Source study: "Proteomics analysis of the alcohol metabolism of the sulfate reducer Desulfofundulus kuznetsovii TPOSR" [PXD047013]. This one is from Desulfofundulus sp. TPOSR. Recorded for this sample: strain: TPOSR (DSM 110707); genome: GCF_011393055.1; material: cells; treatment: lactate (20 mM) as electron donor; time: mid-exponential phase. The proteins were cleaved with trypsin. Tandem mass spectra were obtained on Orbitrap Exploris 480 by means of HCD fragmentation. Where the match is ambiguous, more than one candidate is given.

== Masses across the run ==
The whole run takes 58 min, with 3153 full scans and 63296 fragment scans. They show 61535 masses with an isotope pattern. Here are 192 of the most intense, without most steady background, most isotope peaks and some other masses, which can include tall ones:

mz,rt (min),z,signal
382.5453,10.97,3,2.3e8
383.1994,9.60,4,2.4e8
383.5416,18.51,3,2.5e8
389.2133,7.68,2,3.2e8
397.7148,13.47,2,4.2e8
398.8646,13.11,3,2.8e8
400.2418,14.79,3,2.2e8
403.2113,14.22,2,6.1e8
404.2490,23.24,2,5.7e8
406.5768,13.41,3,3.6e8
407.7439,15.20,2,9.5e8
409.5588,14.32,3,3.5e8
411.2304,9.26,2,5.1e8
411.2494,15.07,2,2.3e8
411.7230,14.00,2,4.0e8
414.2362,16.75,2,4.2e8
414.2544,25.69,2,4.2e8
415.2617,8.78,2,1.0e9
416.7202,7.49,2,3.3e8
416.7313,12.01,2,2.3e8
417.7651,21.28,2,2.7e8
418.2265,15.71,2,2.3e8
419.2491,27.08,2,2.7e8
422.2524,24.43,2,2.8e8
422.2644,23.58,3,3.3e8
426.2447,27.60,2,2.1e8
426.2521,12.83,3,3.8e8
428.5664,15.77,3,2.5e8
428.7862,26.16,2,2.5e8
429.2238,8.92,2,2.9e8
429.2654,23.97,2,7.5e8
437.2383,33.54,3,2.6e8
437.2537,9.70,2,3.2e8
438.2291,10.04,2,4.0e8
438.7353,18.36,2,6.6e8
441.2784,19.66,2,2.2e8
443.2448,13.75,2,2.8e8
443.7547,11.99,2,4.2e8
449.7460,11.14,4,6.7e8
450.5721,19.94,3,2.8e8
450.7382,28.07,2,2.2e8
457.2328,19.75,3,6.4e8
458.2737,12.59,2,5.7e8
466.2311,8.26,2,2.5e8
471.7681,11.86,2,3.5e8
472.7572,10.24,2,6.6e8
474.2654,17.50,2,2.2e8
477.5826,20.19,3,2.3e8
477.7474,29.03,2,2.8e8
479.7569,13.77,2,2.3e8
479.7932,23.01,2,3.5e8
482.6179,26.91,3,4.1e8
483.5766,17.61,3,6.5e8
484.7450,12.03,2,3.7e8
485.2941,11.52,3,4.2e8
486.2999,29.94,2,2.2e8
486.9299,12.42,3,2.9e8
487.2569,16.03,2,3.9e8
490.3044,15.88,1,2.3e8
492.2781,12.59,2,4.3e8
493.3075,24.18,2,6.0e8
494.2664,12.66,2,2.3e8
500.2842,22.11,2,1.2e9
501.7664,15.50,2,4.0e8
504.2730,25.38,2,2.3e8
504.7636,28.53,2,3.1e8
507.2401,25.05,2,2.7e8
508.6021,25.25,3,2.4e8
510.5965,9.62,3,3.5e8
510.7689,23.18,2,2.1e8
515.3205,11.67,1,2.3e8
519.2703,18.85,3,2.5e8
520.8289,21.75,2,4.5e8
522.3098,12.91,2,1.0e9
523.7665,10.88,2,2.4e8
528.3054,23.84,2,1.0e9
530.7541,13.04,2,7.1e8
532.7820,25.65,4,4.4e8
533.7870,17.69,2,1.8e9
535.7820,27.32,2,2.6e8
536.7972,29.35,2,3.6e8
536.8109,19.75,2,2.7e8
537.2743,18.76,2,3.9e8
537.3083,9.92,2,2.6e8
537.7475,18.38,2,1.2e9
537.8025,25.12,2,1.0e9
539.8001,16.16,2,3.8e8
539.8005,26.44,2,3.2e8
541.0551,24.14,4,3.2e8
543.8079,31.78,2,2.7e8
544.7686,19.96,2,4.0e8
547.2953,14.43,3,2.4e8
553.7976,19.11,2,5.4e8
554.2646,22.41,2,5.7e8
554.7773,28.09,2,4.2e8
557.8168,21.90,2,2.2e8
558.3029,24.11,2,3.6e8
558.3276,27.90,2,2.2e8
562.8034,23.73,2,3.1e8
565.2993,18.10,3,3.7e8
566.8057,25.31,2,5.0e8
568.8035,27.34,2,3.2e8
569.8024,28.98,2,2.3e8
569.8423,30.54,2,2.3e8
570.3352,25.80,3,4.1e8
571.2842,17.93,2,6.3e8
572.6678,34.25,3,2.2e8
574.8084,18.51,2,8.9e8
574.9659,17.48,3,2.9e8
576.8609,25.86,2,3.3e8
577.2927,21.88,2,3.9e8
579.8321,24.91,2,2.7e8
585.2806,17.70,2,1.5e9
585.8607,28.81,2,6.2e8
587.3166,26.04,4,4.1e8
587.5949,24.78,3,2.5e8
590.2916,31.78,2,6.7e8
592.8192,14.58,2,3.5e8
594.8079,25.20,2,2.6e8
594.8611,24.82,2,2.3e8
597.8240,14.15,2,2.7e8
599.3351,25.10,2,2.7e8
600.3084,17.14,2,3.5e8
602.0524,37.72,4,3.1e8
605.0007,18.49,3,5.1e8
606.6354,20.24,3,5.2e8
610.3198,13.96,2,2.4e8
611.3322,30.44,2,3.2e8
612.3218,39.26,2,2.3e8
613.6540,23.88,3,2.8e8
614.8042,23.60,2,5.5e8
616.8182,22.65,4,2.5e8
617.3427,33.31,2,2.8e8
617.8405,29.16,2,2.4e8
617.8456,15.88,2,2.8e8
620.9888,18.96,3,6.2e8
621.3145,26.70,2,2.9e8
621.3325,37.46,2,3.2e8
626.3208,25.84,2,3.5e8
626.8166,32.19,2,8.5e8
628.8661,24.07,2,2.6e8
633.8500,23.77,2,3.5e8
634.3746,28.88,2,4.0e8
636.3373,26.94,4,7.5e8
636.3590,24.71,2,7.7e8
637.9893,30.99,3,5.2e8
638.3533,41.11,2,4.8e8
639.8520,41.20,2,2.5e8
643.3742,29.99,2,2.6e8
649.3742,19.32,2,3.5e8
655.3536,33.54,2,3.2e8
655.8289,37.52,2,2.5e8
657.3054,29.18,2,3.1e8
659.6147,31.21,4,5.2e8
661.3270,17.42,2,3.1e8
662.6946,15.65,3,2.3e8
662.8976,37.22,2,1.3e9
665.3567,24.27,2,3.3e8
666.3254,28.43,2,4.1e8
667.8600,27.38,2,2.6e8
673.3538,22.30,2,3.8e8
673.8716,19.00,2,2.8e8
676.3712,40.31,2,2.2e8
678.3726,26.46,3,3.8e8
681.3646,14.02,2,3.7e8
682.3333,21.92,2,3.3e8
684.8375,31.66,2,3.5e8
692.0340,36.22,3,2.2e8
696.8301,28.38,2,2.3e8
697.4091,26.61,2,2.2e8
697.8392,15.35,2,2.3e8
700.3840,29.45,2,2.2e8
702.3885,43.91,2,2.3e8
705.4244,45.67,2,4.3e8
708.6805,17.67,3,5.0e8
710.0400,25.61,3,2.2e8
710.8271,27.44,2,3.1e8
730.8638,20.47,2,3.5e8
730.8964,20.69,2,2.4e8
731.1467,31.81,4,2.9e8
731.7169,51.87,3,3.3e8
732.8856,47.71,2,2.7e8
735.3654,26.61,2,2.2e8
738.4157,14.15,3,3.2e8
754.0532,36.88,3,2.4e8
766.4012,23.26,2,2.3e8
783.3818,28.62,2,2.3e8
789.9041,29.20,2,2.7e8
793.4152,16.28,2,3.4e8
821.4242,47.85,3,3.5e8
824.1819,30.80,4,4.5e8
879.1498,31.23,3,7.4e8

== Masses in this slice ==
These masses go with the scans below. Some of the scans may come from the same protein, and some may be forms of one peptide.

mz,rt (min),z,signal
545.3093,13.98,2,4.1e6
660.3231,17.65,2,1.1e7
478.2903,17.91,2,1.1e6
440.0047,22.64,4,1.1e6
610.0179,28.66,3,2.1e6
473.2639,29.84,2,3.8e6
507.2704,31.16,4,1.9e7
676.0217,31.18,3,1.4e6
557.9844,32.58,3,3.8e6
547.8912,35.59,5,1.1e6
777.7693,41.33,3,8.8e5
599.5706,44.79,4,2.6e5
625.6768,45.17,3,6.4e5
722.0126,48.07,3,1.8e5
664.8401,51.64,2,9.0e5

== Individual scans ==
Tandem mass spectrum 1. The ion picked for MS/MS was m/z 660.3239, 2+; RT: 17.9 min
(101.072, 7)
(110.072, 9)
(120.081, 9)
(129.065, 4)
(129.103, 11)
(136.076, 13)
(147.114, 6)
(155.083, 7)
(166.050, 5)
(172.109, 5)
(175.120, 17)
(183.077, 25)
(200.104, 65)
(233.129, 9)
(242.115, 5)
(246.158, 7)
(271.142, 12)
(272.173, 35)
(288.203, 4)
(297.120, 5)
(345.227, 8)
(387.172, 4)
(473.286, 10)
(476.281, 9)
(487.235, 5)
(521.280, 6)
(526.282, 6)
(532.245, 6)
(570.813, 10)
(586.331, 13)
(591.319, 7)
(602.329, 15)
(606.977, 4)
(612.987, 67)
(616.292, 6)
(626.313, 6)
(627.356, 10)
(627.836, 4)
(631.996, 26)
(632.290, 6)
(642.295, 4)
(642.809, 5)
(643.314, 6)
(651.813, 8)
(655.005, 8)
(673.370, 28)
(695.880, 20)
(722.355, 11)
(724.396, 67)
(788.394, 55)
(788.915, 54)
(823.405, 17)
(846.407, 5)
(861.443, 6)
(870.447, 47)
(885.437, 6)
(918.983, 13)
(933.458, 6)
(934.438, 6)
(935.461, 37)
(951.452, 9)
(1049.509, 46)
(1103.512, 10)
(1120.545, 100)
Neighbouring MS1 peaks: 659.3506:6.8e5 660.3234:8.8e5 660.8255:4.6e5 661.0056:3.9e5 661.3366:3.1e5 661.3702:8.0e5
Fragment assignments:
y1: 175.120
y2: 246.158
y3: 345.227
y4: 473.286
y5: 602.329
y6: 673.370
y7: 788.394
y8: 935.461
y9: 1049.509
y10: 1120.545
b2: 200.104
b3: 271.142
y10-NH3: 1103.512
y11-NH3^2: 616.292
b2-NH3: 183.077
a2: 172.109
prec-NH3^2: 651.813
Q immonium: 101.072
F immonium: 120.081
Proposed sequence: AQANFDAEQVAR
Probability: 99%
Other possibilities: none found

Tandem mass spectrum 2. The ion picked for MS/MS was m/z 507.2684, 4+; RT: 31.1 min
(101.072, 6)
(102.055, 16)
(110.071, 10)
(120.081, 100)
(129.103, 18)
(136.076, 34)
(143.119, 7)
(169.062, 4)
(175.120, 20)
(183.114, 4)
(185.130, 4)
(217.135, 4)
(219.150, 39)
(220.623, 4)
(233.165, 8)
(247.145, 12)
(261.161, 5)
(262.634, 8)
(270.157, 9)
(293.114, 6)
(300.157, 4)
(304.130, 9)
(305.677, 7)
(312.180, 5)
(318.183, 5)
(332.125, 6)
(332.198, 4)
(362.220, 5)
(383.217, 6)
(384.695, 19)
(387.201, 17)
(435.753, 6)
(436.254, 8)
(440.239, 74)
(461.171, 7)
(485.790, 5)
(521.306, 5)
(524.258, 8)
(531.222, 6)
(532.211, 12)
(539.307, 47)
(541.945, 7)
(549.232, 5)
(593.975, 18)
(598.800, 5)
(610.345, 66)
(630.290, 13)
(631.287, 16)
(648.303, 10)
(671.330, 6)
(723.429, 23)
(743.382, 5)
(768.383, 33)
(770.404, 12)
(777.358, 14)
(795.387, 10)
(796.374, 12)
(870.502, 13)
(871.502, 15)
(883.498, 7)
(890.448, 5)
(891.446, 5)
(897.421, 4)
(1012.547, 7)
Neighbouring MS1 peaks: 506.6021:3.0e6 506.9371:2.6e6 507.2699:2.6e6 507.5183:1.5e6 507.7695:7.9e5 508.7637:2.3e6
Fragment assignments:
y1: 175.120
y3: 387.201
y4: 524.258
y4^2: 262.634
y5: 671.330
y6: 768.383
y6^2: 384.695
y7: 897.421
y14^3: 541.945
y16^3: 593.975
b2: 247.145
b14-NH3^2: 743.382
a2: 219.150
int(LDA): 300.157
E immonium: 102.055
H immonium: 110.071
F immonium: 120.081
Proposed sequence: FVGVGEKLDALEPFHPDR
Probability: 99%
Other possibilities: none found

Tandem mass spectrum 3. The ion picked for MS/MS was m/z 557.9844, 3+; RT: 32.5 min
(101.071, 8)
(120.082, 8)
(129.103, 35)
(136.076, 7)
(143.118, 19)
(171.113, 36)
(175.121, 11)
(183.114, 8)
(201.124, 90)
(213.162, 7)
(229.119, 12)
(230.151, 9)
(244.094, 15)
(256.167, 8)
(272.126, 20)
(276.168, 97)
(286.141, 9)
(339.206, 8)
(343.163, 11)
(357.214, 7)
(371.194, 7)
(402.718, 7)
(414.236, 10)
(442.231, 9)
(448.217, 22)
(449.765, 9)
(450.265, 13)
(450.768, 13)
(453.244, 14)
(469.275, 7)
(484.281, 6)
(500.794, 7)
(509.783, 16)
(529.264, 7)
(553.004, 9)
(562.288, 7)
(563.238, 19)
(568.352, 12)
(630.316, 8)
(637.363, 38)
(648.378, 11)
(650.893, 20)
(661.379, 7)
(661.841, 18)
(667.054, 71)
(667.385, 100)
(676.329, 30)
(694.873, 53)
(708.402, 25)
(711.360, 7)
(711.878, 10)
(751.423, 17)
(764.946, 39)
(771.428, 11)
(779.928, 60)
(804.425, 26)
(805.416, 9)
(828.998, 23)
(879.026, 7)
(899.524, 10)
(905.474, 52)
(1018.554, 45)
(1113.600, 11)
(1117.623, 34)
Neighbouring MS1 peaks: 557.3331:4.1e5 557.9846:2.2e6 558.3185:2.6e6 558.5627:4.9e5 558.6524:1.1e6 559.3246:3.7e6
Fragment assignments:
y1: 175.121
y2: 276.168
y4: 448.217
y5: 563.238
y6: 676.329
y7: 804.425
y7^2: 402.718
y8: 905.474
y8^2: 453.244
y9: 1018.554
y9^2: 509.783
y10: 1117.623
y12^2: 637.363
y13^2: 694.873
y14^2: 751.423
y15^2: 779.928
b2: 171.113
a2: 143.118
int(LD-CO): 201.124
int(VL): 213.162
int(LD): 229.119
int(TK): 230.151
int(GVV): 256.167
int(DGV): 272.126
int(GLD): 286.141
int(GLDG): 343.163
int(KLD): 357.214
int(DGVV): 371.194
int(KLDG): 414.236
Proposed sequence: LGLDGVVLTKLDGDTR
Probability: 99%
Other possibilities: none found

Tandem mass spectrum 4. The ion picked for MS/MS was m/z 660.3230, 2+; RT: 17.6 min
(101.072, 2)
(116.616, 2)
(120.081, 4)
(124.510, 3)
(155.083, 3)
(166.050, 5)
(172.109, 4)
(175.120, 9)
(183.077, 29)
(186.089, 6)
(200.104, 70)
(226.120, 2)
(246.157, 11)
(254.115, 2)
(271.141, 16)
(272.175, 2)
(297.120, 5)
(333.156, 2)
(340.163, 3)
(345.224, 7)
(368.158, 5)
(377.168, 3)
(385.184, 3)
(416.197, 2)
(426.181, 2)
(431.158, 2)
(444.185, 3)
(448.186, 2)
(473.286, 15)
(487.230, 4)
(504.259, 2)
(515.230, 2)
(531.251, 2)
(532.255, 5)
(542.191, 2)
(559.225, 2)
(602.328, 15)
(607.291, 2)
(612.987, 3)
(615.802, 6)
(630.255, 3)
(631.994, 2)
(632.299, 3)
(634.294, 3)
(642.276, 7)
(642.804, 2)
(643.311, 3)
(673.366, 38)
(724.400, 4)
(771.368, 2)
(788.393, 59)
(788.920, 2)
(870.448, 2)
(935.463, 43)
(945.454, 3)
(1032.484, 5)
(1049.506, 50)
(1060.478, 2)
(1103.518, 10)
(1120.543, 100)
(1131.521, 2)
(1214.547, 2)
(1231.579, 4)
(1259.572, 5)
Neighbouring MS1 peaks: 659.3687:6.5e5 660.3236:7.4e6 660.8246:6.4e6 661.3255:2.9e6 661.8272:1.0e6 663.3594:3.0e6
Same precursor as scan 1 and at about the same time. Shared peaks include that scan's y3, y4, y5, y6, y7, y8, y9 and y10.
Fragment assignments:
y1: 175.120
y2: 246.157
y3: 345.224
y4: 473.286
y5: 602.328
y6: 673.366
y7: 788.393
y8: 935.463
y9: 1049.506
y10: 1120.543
b2: 200.104
b3: 271.141
b4: 385.184
b5: 532.255
y7-NH3: 771.368
y9-NH3: 1032.484
y10-NH3: 1103.518
y11-NH3: 1231.579
y11-H2O^2: 615.802
b2-NH3: 183.077
b3-NH3: 254.115
b4-NH3: 368.158
b5-NH3: 515.230
b6-NH3: 630.255
a2: 172.109
a5: 504.259
int(AN): 186.089
int(ANF): 333.156
int(ANFD): 448.186
Q immonium: 101.072
F immonium: 120.081
Proposed sequence: AQANFDAEQVAR
Probability: 99%
Other possibilities: none found

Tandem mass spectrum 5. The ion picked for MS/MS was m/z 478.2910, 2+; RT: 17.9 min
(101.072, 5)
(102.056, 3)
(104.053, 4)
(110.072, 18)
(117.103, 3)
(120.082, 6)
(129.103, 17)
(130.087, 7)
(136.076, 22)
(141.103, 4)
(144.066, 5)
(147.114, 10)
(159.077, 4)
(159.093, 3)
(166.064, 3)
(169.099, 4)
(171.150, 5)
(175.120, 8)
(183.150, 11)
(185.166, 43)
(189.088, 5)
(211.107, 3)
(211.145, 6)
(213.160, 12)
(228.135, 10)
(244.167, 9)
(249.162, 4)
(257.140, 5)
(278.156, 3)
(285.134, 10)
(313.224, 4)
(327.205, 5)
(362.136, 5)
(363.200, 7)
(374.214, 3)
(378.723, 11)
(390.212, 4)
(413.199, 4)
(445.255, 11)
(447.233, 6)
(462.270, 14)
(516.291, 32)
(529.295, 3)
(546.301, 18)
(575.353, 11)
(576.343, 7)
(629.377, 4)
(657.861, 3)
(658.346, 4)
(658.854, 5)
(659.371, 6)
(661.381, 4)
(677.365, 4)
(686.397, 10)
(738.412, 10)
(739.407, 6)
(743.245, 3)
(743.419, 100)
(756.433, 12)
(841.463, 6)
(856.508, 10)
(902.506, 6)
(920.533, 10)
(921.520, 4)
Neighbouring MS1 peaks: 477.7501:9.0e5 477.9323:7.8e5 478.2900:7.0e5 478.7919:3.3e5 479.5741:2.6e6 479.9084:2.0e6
Fragment assignments:
y1: 175.120
y4: 374.214
y5: 445.255
y6: 516.291
y7: 629.377
y8: 686.397
y9: 743.419
y10: 856.508
b2: 213.160
b4: 327.205
a2: 185.166
int(LGG): 228.135
Proposed sequence: VLGGIAAAGAR
Probability: 99%
Other possibilities: none found

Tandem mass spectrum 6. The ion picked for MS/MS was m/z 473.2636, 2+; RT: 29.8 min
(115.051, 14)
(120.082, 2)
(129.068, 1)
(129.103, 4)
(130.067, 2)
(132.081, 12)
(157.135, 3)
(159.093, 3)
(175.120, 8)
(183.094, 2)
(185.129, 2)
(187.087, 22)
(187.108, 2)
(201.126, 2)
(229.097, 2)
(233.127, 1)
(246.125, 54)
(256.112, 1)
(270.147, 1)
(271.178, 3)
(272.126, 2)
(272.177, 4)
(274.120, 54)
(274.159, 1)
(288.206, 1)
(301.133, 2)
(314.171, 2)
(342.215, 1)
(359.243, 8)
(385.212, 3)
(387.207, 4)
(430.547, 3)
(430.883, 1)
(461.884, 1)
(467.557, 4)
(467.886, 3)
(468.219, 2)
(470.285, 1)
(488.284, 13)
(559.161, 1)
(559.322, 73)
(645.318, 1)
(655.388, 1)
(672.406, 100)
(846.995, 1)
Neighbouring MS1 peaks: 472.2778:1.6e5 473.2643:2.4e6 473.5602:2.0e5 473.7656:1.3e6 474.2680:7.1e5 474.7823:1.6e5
Fragment assignments:
y1: 175.120
y2: 288.206
y3: 359.243
y4: 488.284
y5: 559.322
y6: 672.406
b2: 274.120
b3: 387.207
y2-NH3: 271.178
y3-NH3: 342.215
b2-H2O: 256.112
a2: 246.125
int(IA-CO): 157.135
int(IA): 185.129
int(AEA): 272.126
int(IAE): 314.171
int(IAEA): 385.212
W immonium: 159.093
Proposed sequence: SWIAEAIR
Probability: 99%
Other possibilities: none found

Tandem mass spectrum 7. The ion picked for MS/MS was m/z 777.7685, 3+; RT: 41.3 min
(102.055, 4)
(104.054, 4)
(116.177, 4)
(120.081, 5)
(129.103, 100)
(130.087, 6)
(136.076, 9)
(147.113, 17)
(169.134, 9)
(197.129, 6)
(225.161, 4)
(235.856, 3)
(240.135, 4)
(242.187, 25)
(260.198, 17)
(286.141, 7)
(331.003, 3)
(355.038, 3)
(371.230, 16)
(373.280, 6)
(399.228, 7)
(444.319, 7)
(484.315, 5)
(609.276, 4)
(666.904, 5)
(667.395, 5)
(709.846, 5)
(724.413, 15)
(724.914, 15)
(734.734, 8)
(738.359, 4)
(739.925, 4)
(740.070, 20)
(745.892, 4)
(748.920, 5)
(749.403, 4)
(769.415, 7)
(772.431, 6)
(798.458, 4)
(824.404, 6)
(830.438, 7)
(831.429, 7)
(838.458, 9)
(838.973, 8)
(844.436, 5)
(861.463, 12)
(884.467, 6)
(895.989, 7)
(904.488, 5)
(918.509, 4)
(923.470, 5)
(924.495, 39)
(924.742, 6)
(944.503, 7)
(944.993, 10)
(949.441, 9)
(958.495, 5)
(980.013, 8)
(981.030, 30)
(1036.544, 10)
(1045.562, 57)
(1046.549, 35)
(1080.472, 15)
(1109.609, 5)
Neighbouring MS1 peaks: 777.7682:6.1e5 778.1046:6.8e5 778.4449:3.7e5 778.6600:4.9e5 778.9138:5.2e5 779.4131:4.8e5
Fragment assignments:
y1: 147.113
y2: 260.198
y3: 373.280
y4: 444.319
y11^2: 666.904
y12^2: 724.413
y14^2: 838.458
y15^2: 895.989
y16^2: 924.495
y17^2: 981.030
y18^2: 1045.562
y19^2: 1109.609
y19^3: 740.070
b2: 242.187
b3: 371.230
b4: 484.315
b8: 884.467
b14^2: 830.438
b16^2: 944.503
b17^2: 980.013
b18^2: 1036.544
y1-H2O: 129.103
y1-NH3: 130.087
b2-NH3: 225.161
int(LGD): 286.141
int(LGDI): 399.228
E immonium: 102.055
Y immonium: 136.076
y12^2 isotope: 724.914
Proposed sequence: LKELGDIDDRELVYVEAIIK
Probability: 99%
Other possibilities: none found

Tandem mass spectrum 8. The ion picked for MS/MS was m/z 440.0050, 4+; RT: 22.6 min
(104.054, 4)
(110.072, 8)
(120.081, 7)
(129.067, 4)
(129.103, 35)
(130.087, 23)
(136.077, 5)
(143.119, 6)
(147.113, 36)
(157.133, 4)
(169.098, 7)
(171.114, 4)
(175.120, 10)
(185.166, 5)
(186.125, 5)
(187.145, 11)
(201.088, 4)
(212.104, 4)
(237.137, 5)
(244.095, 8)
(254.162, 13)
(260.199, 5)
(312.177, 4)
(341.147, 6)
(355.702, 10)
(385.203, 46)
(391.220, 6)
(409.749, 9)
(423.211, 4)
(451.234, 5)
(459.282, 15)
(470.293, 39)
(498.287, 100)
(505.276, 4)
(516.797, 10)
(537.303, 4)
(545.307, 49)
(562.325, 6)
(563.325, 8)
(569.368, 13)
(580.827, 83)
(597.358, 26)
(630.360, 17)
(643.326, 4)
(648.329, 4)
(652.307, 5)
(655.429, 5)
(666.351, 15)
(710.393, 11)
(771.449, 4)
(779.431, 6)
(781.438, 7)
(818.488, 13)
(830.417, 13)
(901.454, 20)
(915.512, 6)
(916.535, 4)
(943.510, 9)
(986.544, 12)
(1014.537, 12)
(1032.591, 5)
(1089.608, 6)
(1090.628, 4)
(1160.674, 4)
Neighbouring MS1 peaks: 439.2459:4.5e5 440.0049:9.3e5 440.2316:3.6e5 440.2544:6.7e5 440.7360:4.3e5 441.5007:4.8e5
Fragment assignments:
y1: 147.113
y2: 260.199
y6: 655.429
y7: 818.488
y7^2: 409.749
y8^2: 459.282
y9: 1032.591
y9^2: 516.797
y10: 1089.608
y10^2: 545.307
y11^2: 580.827
y12^2: 630.360
b2: 254.162
b3: 385.203
b4: 498.287
b5: 597.358
y1-H2O: 129.103
y1-NH3: 130.087
b2-NH3: 237.137
a4: 470.293
int(AG): 129.067
int(VA-CO): 143.119
int(PA): 169.098
int(VA): 171.114
int(AGD): 244.095
M immonium: 104.054
Y immonium: 136.077
Proposed sequence: RPMLVAGDVYRPAAIK
Probability: 99%
Other possibilities: none found

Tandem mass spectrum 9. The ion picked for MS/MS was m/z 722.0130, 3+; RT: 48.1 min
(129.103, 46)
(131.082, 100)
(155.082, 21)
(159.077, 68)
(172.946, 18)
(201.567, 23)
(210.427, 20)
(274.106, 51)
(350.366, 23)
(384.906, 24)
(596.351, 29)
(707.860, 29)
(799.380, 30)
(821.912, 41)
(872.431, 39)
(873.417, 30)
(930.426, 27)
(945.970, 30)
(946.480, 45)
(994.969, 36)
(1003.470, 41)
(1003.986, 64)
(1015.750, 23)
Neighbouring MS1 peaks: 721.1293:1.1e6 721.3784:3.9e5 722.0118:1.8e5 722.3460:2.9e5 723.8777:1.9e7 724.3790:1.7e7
Fragment assignments:
y11^2: 707.860
y13^2: 821.912
y14^2: 872.431
y15^2: 945.970
y16^2: 1003.470
b2: 159.077
b3: 274.106
y1-H2O: 129.103
y16-NH3^2: 994.969
a2: 131.082
y15^2 isotope: 946.480
Proposed sequence: SADFTLDDFLEQLQEVKK, carrying a calcium ion in place of two protons (+37.947 Da) at an undetermined site
Probability: 40%
Other possibilities: other, 60%

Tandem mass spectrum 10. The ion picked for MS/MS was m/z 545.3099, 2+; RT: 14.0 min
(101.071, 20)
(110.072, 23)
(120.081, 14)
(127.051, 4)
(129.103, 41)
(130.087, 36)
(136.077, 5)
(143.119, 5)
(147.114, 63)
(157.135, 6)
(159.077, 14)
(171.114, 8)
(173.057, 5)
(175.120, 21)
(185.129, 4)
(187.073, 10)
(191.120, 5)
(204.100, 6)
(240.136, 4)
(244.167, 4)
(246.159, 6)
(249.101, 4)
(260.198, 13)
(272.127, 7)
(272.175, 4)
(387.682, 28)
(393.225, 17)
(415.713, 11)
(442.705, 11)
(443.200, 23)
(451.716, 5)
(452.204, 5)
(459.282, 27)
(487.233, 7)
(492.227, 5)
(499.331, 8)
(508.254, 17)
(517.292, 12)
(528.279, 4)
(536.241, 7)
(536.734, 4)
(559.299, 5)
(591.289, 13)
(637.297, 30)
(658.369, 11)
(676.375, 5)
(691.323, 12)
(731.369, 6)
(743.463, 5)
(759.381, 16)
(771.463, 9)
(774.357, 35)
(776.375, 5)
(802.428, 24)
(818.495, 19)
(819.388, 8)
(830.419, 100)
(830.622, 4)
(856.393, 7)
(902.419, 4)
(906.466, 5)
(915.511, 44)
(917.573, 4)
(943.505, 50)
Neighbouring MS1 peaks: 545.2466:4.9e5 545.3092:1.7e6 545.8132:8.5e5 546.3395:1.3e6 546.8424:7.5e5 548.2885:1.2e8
Against scan 8, this peptide measures about 667.39 Da lighter. Shared peaks include that scan's y1, y2, y7 and y8^2.
Fragment assignments:
y1: 147.114
y2: 260.198
y5: 499.331
y7: 818.495
y8: 917.573
y8^2: 459.282
b2: 173.057
b3: 272.127
b5: 591.289
b7: 759.381
b8: 830.419
b8^2: 415.713
b9: 943.505
y1-H2O: 129.103
y1-NH3: 130.087
a8: 802.428
a9: 915.511
int(PAA): 240.136
Y immonium: 136.077
Proposed sequence: GDVYRPAAIK
Probability: 99%
Other possibilities: none found

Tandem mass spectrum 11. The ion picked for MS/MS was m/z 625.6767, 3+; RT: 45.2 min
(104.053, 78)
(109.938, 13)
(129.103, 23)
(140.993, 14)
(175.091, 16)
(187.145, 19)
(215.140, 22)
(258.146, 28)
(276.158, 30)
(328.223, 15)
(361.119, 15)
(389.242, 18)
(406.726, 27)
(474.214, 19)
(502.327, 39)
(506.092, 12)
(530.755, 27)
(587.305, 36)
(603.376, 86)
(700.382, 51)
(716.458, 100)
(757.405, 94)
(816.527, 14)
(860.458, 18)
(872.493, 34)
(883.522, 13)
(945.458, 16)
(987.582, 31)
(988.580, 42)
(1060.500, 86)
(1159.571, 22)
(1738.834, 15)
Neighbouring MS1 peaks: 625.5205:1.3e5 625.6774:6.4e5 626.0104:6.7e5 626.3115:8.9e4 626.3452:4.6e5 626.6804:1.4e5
Fragment assignments:
y2: 276.158
y3: 389.242
y4: 502.327
y5: 603.376
y6: 716.458
y9: 987.582
y16^2: 872.493
b4: 474.214
b5: 587.305
b6: 700.382
b7: 757.405
b9: 945.458
b10: 1060.500
b10^2: 530.755
b11: 1159.571
y1-H2O: 129.103
y2-H2O: 258.146
a2: 175.091
int(LT-CO): 187.145
int(LT): 215.140
int(LTL): 328.223
int(GMGD): 361.119
M immonium: 104.053
Proposed sequence: MADRILGMGDVLTLIEK
Probability: 99%
Other possibilities: none found

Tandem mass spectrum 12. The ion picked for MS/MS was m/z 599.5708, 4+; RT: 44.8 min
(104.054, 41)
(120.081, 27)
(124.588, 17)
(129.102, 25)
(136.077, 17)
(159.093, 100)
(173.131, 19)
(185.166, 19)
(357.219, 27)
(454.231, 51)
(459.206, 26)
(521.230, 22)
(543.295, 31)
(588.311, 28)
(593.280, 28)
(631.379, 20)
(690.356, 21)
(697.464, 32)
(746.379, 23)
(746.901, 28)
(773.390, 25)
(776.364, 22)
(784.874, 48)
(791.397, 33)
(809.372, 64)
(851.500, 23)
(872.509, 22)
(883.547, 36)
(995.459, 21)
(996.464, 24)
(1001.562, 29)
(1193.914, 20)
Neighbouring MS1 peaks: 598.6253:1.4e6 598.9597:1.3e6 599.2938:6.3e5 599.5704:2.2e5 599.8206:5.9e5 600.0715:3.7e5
Fragment assignments:
y5: 631.379
y7: 872.509
y8: 1001.562
y12^2: 746.379
b3: 357.219
b5: 543.295
b6: 690.356
b7: 791.397
y1-H2O: 129.102
b7-H2O: 773.390
F immonium: 120.081
Proposed sequence: IRSADFTLDDFLEQLQEVKK
Probability: 90%
Other possibilities: none found

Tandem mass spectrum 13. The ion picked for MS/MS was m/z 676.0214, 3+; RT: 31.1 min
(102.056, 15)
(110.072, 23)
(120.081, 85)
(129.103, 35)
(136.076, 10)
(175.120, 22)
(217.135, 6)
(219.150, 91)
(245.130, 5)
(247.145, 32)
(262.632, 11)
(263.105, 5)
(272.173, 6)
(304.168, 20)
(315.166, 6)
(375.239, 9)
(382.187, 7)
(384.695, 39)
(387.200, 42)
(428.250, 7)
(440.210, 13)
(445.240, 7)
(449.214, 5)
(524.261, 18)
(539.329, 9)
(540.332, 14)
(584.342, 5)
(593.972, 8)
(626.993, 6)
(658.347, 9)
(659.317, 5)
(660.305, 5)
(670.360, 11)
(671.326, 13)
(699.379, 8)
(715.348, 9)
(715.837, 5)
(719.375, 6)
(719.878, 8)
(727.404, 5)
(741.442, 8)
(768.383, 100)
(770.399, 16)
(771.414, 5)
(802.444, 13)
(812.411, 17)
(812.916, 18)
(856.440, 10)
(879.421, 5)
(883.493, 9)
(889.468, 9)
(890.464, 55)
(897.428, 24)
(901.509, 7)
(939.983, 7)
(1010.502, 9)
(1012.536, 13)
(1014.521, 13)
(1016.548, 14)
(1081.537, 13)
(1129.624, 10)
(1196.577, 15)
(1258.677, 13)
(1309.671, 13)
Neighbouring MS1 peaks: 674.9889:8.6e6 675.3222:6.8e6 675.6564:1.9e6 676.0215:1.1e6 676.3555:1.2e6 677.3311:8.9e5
Same neutral mass as scan 2, in a different charge state and at about the same time. The peaks in common include scan 2's y3, y4, y4^2, y5, y6, y6^2, y7 and y16^3.
Fragment assignments:
y1: 175.120
y3: 387.200
y4: 524.261
y4^2: 262.632
y5: 671.326
y6: 768.383
y6^2: 384.695
y7: 897.428
y7^2: 449.214
y8: 1010.502
y9: 1081.537
y10: 1196.577
y11: 1309.671
y12^2: 719.375
y14^2: 812.411
y16^2: 890.464
y16^3: 593.972
y17^2: 939.983
b2: 247.145
b3: 304.168
b10: 1016.548
b11: 1129.624
b12: 1258.677
y7-H2O: 879.421
y7-H2O^2: 440.210
b7-H2O: 699.379
a2: 219.150
int(PF-CO): 217.135
int(PF): 245.130
int(GEK): 315.166
int(PFH): 382.187
int(GEKL): 428.250
E immonium: 102.056
H immonium: 110.072
F immonium: 120.081
y12^2 isotope: 719.878
y14^2 isotope: 812.916
Proposed sequence: FVGVGEKLDALEPFHPDR
Probability: 99%
Other possibilities: none found

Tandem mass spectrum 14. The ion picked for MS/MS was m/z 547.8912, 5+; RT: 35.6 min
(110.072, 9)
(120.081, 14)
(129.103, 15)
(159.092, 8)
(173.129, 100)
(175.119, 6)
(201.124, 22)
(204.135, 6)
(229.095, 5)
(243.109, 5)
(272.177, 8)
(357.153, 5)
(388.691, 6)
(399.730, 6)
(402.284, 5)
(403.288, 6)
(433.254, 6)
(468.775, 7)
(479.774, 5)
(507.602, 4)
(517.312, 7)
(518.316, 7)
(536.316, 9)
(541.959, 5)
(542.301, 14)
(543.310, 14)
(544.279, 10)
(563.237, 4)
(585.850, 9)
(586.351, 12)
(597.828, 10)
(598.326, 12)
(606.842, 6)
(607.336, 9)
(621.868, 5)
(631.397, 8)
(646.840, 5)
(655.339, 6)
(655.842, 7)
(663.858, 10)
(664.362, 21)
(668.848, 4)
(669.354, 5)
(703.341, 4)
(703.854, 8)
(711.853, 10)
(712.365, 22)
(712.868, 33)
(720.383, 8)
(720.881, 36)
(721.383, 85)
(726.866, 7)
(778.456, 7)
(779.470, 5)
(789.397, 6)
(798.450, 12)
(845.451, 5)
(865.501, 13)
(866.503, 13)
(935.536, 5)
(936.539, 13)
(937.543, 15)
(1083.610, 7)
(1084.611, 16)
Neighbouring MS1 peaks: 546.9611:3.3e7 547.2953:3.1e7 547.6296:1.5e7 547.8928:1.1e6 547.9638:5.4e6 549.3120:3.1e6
Fragment assignments: no assignments
Proposed sequence: unidentified

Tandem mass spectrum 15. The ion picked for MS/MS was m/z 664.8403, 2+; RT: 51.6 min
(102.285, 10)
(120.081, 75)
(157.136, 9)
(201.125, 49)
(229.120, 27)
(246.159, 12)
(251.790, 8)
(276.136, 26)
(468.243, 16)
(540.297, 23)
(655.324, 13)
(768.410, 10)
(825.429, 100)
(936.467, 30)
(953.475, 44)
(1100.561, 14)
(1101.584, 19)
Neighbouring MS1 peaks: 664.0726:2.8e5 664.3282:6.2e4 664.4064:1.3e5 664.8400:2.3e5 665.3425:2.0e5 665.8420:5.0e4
Fragment assignments:
y2: 246.159
y4: 540.297
y5: 655.324
y6: 768.410
y7: 825.429
y9: 1100.561
b2: 229.120
y8-NH3: 936.467
y8-H2O^2: 468.243
a2: 201.125
int(FQ): 276.136
F immonium: 120.081
Proposed sequence: DLFQGLDFFAR
Probability: 99%
Other possibilities: none found

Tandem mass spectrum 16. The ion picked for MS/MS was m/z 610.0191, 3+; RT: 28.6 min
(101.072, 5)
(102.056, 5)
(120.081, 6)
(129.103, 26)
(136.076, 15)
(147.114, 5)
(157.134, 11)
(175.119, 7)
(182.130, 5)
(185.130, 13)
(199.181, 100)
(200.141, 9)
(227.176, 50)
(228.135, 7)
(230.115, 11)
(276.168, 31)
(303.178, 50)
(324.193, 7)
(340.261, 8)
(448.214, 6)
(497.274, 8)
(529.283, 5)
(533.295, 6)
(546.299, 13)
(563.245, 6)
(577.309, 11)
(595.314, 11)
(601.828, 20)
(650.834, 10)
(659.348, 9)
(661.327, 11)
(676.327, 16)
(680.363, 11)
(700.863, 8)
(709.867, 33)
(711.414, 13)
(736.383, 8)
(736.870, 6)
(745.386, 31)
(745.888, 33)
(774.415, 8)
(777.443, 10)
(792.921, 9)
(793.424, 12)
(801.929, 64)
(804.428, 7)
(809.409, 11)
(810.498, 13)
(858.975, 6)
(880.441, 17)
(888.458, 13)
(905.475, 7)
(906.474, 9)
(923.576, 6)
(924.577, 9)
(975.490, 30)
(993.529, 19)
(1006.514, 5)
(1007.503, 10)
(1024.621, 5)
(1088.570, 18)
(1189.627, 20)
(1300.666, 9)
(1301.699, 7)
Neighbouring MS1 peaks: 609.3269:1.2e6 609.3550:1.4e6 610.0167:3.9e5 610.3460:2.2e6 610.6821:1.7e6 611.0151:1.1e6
Relative to scan 3, the neutral mass is about 156.10 Da heavier. Recurring here: that scan's y1, y2, y4, y5, y6, y7 and y8.
Fragment assignments:
y1: 175.119
y2: 276.168
y4: 448.214
y5: 563.245
y6: 676.327
y7: 804.428
y8: 905.475
b7: 711.414
b8: 810.498
b9: 923.576
b10: 1024.621
y8-NH3: 888.458
b6-NH3: 595.314
Proposed sequence: RLGLDGVVLTKLDGDTR
Probability: 90%
Other possibilities: none found

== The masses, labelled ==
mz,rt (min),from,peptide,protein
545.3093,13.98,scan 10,GDVYRPAAIK,ffh
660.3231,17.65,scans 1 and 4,AQANFDAEQVAR,ffh
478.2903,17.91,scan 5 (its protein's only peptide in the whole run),VLGGIAAAGAR,2-phosphosulfolactate phosphatase (A0A1M6I7K4) (rests on one peptide)
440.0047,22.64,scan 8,RPMLVAGDVYRPAAIK,ffh
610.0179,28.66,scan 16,RLGLDGVVLTKLDGDTR,ffh
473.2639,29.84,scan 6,SWIAEAIR,Uncharacterized protein (A0A6N7ISK4)
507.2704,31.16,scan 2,FVGVGEKLDALEPFHPDR,ffh
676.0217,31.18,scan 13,FVGVGEKLDALEPFHPDR,ffh
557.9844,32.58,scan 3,LGLDGVVLTKLDGDTR,ffh
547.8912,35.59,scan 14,unlabelled,-
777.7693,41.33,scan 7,LKELGDIDDRELVYVEAIIK,ffh
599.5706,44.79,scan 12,IRSADFTLDDFLEQLQEVKK,ffh
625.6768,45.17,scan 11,MADRILGMGDVLTLIEK,ffh
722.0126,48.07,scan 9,SADFTLDDFLEQLQEVKK with a calcium ion in place of two protons (+37.947 Da); the site is not settled (only a guess),"ffh, if the peptide is right"
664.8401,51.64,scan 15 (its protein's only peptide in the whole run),DLFQGLDFFAR,xerC (rests on one peptide)

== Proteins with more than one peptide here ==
- Scans 1, 2, 3, 4, 7, 8, 10, 11, 12, 13 and 16: 9 peptides of Signal recognition particle protein (ffh, A0A1M6KU80, Desulfofundulus thermosubterraneus). These scans cover residues 122-137, 230-246, 263-309, 314-333 and 353-372 of its 447 residues. Scan 9 may belong here too.